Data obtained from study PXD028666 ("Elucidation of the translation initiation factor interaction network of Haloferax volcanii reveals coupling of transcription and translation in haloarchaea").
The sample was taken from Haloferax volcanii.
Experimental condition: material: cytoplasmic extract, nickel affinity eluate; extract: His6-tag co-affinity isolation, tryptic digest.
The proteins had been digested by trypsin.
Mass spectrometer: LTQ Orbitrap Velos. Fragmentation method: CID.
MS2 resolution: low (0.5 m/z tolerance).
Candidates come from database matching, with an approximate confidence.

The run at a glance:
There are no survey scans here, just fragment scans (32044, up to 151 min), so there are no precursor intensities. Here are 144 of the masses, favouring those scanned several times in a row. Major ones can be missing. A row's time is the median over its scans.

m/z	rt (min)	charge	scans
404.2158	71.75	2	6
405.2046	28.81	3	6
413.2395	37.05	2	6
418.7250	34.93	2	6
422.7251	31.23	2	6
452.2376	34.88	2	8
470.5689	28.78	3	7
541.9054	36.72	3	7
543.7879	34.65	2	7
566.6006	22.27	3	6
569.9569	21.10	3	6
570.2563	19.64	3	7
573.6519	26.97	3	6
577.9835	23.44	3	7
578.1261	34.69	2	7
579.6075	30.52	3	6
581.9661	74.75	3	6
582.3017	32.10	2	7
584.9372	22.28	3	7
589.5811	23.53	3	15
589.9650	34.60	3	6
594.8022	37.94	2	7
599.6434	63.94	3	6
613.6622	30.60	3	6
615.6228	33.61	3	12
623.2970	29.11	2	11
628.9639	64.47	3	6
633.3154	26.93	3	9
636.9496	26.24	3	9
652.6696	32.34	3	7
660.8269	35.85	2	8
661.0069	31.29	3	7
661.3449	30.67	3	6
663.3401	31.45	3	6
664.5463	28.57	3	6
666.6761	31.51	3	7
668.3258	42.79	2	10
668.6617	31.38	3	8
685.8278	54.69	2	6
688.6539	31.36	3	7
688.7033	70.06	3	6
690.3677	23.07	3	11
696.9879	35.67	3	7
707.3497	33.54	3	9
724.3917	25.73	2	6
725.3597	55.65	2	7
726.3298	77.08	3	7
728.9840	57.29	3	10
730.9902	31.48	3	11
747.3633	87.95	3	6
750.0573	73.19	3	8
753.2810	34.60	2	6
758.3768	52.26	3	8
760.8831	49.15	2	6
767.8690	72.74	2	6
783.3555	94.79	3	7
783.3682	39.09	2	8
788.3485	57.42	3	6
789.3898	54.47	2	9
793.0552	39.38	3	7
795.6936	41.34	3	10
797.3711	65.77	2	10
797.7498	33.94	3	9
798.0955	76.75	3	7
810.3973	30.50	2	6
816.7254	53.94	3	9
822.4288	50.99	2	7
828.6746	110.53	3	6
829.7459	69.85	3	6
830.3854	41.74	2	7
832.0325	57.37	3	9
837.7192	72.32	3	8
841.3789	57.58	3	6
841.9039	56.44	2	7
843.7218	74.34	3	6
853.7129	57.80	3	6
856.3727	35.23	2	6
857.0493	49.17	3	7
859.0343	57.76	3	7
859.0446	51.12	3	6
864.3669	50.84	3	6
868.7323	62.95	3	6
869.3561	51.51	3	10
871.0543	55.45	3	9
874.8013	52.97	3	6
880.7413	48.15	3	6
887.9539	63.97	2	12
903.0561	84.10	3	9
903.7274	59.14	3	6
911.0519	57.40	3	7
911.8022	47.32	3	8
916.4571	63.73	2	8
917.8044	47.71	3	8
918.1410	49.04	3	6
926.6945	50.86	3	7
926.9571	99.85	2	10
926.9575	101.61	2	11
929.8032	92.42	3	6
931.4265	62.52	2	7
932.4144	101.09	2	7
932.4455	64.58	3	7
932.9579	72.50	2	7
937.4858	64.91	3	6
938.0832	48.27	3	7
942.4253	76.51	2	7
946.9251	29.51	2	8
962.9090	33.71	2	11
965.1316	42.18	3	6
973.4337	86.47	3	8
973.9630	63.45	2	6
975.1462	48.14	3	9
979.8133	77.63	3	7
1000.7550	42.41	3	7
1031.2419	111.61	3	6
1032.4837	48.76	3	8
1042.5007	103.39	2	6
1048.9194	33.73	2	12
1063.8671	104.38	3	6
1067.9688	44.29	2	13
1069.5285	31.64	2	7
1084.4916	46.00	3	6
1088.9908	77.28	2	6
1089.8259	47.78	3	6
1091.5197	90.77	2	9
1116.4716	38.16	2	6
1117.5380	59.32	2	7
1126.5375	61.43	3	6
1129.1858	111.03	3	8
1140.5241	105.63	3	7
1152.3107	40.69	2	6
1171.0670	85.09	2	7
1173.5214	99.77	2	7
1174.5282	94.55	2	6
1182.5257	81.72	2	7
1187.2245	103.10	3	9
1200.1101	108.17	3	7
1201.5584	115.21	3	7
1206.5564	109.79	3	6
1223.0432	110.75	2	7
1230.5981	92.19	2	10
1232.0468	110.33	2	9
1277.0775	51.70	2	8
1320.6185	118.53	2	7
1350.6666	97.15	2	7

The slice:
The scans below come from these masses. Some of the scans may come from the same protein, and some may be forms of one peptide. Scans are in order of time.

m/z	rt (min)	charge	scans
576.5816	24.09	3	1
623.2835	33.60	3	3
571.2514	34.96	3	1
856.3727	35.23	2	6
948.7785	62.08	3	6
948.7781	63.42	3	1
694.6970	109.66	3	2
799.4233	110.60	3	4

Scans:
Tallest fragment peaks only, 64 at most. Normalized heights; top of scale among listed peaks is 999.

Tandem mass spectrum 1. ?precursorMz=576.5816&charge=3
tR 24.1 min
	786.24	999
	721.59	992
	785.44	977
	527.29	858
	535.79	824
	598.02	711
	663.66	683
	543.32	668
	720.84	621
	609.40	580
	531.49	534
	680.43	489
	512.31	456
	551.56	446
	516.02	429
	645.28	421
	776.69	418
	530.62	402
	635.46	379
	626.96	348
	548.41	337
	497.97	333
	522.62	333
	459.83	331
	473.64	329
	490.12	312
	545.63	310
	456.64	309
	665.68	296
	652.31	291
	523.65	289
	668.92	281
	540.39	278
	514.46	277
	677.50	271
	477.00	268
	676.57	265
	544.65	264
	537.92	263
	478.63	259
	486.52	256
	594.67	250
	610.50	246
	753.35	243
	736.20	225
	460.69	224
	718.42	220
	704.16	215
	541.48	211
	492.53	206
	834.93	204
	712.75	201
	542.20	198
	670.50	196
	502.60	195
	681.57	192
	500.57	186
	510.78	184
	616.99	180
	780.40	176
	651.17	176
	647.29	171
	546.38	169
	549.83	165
Putative IDs:
1. SAEDMTREQASEAM[Oxidation]R (0.99)
Peak identities: 598.02 = y10²⁺ | 609.40 = y5 | 610.50 = y5 isotope | 635.46 = b6 | 663.66 = y11²⁺ | 680.43 = y6 | 681.57 = y6 isotope | 704.16 = b13²⁺ | 720.84 = y12²⁺ | 785.44 = y13²⁺

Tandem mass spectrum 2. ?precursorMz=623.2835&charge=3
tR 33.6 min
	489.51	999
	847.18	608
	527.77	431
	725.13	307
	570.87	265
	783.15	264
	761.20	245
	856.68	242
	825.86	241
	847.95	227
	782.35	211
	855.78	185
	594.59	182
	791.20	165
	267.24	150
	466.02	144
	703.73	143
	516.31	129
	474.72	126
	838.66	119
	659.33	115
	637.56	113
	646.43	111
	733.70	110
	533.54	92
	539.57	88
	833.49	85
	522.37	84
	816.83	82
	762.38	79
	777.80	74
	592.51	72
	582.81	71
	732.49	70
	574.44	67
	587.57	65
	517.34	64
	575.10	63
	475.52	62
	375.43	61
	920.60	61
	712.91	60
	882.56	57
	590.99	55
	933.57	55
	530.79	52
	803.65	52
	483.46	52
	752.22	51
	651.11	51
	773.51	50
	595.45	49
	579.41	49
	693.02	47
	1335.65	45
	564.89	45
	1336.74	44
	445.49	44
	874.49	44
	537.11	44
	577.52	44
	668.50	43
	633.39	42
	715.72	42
Compared with scan 1, this peptide measures about 140.11 Da heavier. Recurring here: scan 1's b13²⁺. Shifted by that mass, divided by the ion's charge: scan 1's y11²⁺ to 733.70 (y12²⁺ here), y13²⁺ to 855.78 (y14²⁺ here).
Putative IDs:
1. SAEDMTREQASEAMRR (0.99)
Peak identities: 267.24 = y4²⁺ | 466.02 = y8-H2O²⁺ | 474.72 = y8²⁺ | 489.51 = y12³⁺ | 527.77 = y13³⁺ | 533.54 = y4 | 539.57 = y9²⁺ | 570.87 = y14³⁺ | 594.59 = y15³⁺ or b11-H2O²⁺ | 703.73 = b13²⁺ | 733.70 = y12²⁺ | 782.35 = y13-NH3²⁺ or y13-H2O²⁺ | 791.20 = b7 or y13²⁺ | 838.66 = b15-H2O²⁺ | 847.18 = b15²⁺ | 855.78 = y14²⁺ | 1335.65 = b12 | 1336.74 = b12 isotope

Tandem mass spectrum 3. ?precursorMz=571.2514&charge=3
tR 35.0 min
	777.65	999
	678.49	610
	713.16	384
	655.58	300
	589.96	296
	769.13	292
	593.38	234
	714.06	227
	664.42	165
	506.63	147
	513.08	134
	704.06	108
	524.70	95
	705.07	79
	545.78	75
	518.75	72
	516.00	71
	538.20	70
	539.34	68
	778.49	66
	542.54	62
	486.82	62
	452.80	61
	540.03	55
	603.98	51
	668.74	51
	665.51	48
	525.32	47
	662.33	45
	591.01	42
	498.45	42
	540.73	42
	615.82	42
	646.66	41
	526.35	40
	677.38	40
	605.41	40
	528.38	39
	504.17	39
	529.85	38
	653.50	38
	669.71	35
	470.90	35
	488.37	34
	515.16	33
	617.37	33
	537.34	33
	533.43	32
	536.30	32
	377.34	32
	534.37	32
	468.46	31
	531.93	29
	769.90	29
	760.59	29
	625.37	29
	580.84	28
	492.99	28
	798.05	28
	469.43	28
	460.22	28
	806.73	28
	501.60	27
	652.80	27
Against scan 1, this peptide measures about 15.99 Da lighter. Moved by the same mass, divided by the ion's charge: scan 1's y5 to 593.38, y6 to 664.42, y10²⁺ to 589.96, y11²⁺ to 655.58, y12²⁺ to 713.16.
Putative IDs:
1. SAEDMTREQASEAMR (0.99)
Peak identities: 377.34 = y3 | 524.70 = b9²⁺ | 589.96 = y10²⁺ | 593.38 = y5 | 655.58 = y11²⁺ | 664.42 = y6 | 665.51 = y6 isotope | 704.06 = b13²⁺ or y12-H2O²⁺ | 713.16 = y12²⁺ | 777.65 = y13²⁺

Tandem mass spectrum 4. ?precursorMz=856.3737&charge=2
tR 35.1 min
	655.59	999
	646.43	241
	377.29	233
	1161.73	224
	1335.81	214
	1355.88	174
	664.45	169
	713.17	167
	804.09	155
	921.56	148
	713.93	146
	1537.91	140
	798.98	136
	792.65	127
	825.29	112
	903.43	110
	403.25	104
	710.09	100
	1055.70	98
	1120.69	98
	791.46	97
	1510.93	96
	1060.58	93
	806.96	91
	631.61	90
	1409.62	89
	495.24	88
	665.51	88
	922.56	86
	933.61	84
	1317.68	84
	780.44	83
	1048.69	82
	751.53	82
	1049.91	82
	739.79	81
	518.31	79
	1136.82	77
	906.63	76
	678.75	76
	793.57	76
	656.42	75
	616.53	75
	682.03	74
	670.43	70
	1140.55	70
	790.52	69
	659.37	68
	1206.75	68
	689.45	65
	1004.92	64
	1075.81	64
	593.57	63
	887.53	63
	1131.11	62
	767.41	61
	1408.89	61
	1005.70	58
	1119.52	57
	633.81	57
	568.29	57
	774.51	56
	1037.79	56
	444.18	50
The same neutral mass as scan 3, in a different charge state and at about the same time. Recurring here: scan 3's y3, y5, y6, y11²⁺ and y12²⁺.
Putative IDs:
1. SAEDMTREQASEAMR (0.99)
Peak identities: 377.29 = y3 | 403.25 = b4 | 593.57 = y5 | 646.43 = y6-H2O or y11-H2O²⁺ | 655.59 = y11²⁺ | 664.45 = y6 | 665.51 = y6 isotope | 713.17 = y12²⁺ | 791.46 = b7 | 804.09 = y14-H2O²⁺ | 903.43 = b8-NH3 | 921.56 = y8 | 922.56 = y8 isotope | 1048.69 = b9 | 1060.58 = y9-NH3 | 1119.52 = b10 | 1161.73 = y10-NH3 | 1206.75 = b11 | 1317.68 = b12-H2O | 1335.81 = b12

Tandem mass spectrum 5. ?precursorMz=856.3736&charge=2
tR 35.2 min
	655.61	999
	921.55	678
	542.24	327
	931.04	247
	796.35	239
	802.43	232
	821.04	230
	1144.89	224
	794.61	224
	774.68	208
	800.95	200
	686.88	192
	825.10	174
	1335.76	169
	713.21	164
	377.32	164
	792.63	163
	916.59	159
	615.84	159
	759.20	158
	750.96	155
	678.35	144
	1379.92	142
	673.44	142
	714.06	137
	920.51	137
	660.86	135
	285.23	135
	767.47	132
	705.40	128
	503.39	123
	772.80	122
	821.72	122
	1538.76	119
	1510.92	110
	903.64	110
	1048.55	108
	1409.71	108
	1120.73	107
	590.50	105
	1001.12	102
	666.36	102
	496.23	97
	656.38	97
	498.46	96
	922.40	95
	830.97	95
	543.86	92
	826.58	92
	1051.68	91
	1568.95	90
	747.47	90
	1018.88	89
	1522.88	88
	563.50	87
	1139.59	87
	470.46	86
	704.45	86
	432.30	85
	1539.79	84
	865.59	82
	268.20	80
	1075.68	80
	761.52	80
Same precursor as scan 4 and at about the same time. Recurring here: scan 4's b9, b12, y3, y8, y11²⁺ and y12²⁺.
Putative IDs:
1. SAEDMTREQASEAMR (0.90)
Peak identities: 377.32 = y3 | 655.61 = y11²⁺ | 713.21 = y12²⁺ | 792.63 = y7 | 903.64 = b8-NH3 or y8-H2O | 920.51 = b8 | 921.55 = y8 | 922.40 = y8 isotope | 1048.55 = b9 | 1335.76 = b12

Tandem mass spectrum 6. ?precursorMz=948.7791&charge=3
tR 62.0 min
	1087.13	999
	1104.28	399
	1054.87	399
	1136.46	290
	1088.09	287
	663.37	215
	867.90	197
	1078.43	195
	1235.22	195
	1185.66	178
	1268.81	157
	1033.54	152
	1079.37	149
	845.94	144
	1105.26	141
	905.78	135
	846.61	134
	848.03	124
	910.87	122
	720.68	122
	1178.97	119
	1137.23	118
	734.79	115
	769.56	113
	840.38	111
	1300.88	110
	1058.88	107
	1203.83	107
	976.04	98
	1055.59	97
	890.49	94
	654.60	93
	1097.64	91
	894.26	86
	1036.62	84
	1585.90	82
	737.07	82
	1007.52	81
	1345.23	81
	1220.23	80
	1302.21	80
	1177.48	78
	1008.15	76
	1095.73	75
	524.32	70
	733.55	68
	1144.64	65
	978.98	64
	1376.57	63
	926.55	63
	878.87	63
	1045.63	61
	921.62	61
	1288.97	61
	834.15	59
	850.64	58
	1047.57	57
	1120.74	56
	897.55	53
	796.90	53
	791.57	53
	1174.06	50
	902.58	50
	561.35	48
Putative IDs:
1. LMTEVVGTGTKSAEDM[Oxidation]TREQASEAMR (0.60)
2. LMTEVVGTGTKSAEDMTREQASEAM[Oxidation]R (0.30)
Same sequence; the site is what is uncertain.
Peak identities under the best match: 663.37 = y11²⁺ | 921.62 = y8 | 978.98 = y17²⁺ | 1007.52 = y18²⁺ | 1136.46 = y21²⁺ | 1185.66 = y22²⁺ | 1300.88 = y24²⁺

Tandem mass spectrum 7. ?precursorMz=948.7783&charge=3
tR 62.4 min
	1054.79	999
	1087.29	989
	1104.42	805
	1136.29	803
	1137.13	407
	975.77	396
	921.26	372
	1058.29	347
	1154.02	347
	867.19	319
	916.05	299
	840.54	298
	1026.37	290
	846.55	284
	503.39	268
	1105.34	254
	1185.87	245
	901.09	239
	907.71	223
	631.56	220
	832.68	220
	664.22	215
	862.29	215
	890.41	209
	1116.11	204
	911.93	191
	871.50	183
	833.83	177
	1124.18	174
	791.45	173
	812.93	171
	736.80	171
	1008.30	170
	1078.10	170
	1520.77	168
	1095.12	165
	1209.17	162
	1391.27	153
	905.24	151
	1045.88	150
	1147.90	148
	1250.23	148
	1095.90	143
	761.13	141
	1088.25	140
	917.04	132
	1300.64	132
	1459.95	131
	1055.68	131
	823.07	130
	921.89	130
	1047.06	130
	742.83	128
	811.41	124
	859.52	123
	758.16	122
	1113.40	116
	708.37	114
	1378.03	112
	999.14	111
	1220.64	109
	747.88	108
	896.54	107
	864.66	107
Putative IDs:
1. LMTEVVGTGTKSAEDM[Oxidation]TREQASEAMR (0.85)
2. LMTEVVGTGTKSAEDMTREQASEAM[Oxidation]R (0.05)
Same sequence; the site is what is uncertain.
Peak identities under the best match: 664.22 = y6 | 864.66 = y15²⁺ | 921.26 = y8 | 1058.29 = y19²⁺ | 1136.29 = y21²⁺ | 1185.87 = y22²⁺ | 1250.23 = y23²⁺ | 1300.64 = y24²⁺

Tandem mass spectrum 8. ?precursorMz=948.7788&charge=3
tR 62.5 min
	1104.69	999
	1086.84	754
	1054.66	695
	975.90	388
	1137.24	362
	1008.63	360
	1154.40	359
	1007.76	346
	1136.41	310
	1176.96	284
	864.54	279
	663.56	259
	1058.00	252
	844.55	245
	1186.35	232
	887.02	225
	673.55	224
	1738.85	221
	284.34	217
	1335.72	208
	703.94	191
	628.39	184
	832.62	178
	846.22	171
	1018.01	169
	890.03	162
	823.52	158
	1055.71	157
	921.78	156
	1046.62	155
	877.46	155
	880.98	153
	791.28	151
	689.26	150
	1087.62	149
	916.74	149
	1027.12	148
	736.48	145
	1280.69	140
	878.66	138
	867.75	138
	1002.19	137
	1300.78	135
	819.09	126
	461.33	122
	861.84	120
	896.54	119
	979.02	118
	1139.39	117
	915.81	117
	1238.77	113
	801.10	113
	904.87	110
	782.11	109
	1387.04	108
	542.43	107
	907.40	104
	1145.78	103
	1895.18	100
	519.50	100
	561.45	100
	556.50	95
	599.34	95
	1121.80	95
Same precursor as scan 7 and at about the same time. Shared peaks include that scan's y15²⁺, y19²⁺, y21²⁺ and y24²⁺.
Putative IDs:
1. LMTEVVGTGTKSAEDM[Oxidation]TREQASEAMR (0.70)
2. LMTEVVGTGTKSAEDMTREQASEAM[Oxidation]R (0.15)
Same sequence; the site is what is uncertain.
Peak identities under the best match: 461.33 = y8²⁺ | 663.56 = y11²⁺ | 673.55 = b6 | 823.52 = b23³⁺ | 864.54 = y15²⁺ | 867.75 = y24³⁺ | 979.02 = y17²⁺ | 1007.76 = y18²⁺ | 1018.01 = b19-H2O²⁺ | 1027.12 = b19²⁺ | 1058.00 = y19²⁺ | 1086.84 = y20²⁺ | 1136.41 = y21²⁺ | 1300.78 = y24²⁺ | 1335.72 = b25²⁺

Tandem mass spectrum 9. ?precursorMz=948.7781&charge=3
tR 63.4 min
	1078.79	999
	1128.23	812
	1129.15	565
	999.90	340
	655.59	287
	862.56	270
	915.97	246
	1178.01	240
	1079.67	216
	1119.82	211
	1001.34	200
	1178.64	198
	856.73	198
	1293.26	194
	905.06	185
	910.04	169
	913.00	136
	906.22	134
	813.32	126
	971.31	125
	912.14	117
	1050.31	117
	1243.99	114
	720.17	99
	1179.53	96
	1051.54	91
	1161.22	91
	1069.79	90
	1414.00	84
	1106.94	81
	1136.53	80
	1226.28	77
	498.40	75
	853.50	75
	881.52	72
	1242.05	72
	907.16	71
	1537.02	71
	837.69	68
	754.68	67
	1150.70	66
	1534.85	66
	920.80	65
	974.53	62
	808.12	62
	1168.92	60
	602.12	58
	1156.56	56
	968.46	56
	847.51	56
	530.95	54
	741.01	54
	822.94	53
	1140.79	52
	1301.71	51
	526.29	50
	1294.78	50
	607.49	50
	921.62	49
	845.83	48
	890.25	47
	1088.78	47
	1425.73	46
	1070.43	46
Putative IDs:
1. LM[Oxidation]TEVVGTGTKSAEDMTREQASEAMR (0.99)
Peak identities: 655.59 = y11²⁺ | 813.32 = y14²⁺ | 971.31 = y17²⁺ | 999.90 = y18²⁺ | 1050.31 = y19²⁺ | 1078.79 = y20²⁺ | 1128.23 = y21²⁺ | 1161.22 = b22-H2O²⁺ | 1178.01 = y22²⁺ | 1178.64 = y10 | 1179.53 = y10 isotope | 1242.05 = y23²⁺

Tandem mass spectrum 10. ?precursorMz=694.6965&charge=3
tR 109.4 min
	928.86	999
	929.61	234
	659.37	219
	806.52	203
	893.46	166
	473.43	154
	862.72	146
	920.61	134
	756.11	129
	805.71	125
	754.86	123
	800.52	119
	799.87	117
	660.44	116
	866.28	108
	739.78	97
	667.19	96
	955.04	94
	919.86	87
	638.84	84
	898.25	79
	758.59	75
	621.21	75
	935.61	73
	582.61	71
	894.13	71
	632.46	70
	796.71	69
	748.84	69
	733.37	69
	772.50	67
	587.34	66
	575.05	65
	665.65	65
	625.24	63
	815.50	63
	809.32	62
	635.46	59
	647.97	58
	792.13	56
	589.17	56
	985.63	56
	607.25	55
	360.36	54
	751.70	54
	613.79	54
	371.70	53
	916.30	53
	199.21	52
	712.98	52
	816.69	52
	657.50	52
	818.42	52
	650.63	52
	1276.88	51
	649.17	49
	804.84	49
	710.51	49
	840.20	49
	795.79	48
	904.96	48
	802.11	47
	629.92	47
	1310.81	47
Putative IDs:
1. ILAGEPDHTTLGAFWLANR (0.99)
Peak identities: 199.21 = a2 | 360.36 = y3 | 473.43 = y4 | 638.84 = b13²⁺ | 659.37 = y5 | 660.44 = y5 isotope | 751.70 = y13²⁺ | 799.87 = y14²⁺ | 805.71 = b15²⁺ | 806.52 = y6 | 815.50 = b8-H2O | 919.86 = y17-H2O²⁺ or y17-NH3²⁺ | 928.86 = y17²⁺ | 1276.88 = b13

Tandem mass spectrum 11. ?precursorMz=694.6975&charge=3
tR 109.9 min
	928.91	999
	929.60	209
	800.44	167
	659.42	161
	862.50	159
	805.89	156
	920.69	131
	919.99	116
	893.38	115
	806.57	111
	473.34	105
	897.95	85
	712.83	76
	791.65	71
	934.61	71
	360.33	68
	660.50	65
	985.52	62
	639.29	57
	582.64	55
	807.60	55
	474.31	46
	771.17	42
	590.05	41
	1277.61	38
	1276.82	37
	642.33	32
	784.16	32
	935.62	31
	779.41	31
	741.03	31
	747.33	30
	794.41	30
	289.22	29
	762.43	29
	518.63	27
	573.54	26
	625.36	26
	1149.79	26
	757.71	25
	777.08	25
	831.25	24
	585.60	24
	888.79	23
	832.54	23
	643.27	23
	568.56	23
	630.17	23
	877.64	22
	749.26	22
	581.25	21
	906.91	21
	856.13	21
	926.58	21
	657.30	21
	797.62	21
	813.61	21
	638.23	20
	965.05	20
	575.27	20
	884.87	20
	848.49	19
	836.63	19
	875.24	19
Same precursor as scan 10 and at about the same time. Shared peaks include scan 10's b13, b15²⁺, y3, y4, y5, y6 and y17²⁺.
Putative IDs:
1. ILAGEPDHTTLGAFWLANR (0.98)
Peak identities: 289.22 = y2 | 360.33 = y3 | 473.34 = y4 | 474.31 = y4 isotope | 625.36 = y11²⁺ | 659.42 = y5 | 660.50 = y5 isotope | 805.89 = b15²⁺ | 806.57 = y6 | 807.60 = y6 isotope | 877.64 = y7 | 893.38 = y16²⁺ | 897.95 = b17²⁺ | 928.91 = y17²⁺ | 1276.82 = b13

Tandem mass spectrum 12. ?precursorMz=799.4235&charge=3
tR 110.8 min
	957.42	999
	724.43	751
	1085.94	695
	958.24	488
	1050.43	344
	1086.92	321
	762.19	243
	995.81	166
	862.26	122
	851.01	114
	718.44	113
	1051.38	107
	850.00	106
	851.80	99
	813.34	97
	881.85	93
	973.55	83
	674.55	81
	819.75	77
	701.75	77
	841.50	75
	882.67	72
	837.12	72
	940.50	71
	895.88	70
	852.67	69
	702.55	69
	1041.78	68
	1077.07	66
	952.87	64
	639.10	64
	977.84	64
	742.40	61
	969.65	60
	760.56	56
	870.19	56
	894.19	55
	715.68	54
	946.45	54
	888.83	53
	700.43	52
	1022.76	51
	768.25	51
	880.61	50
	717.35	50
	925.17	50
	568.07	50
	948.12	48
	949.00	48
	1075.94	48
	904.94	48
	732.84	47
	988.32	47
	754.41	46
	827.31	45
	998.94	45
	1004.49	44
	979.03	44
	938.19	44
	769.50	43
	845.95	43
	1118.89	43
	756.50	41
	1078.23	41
Against scan 11, the neutral mass is about 314.18 Da heavier. Moved by the same mass, divided by the ion's charge: that scan's y3 to 674.55 (y5 here), y5 to 973.55 (y7 here), y16²⁺ to 1050.43 (y18²⁺ here), y17²⁺ to 1085.94 (y19²⁺ here).
Putative IDs:
1. ILAGEPDHTTLGAFWLANRWK (0.90)
Peak identities: 674.55 = y5 | 724.43 = y19³⁺ | 851.01 = y14²⁺ | 862.26 = b16²⁺ | 957.42 = y16²⁺ | 973.55 = y7 | 1050.43 = y18²⁺ | 1085.94 = y19²⁺

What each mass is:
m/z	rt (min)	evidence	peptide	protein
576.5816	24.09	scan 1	SAEDMTREQASEAM[Oxidation]R	Anthranilate phosphoribosyltransferase (A0A8T5CB29)
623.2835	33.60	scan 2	SAEDMTREQASEAMRR	Anthranilate phosphoribosyltransferase (A0A8T5CB29)
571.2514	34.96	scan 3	SAEDMTREQASEAMR	Anthranilate phosphoribosyltransferase (A0A8T5CB29)
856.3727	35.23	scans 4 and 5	SAEDMTREQASEAMR	Anthranilate phosphoribosyltransferase (A0A8T5CB29)
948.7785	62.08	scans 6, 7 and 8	LMTEVVGTGTKSAEDM[Oxidation]TREQASEAMR (site uncertain)	Anthranilate phosphoribosyltransferase (A0A8T5CB29)
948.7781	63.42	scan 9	LM[Oxidation]TEVVGTGTKSAEDMTREQASEAMR	Anthranilate phosphoribosyltransferase (A0A8T5CB29)
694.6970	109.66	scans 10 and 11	ILAGEPDHTTLGAFWLANR	Anthranilate phosphoribosyltransferase (A0A8T5CB29)
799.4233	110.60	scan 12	ILAGEPDHTTLGAFWLANRWK	Anthranilate phosphoribosyltransferase (A0A8T5CB29)

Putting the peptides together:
- Scans 1, 2, 3, 4, 5, 6, 7, 8, 9, 10, 11 and 12: 5 peptides of Anthranilate phosphoribosyltransferase (JK351_08275, A0A8T5CB29). These scans cover residues 16-63 of its 360 residues.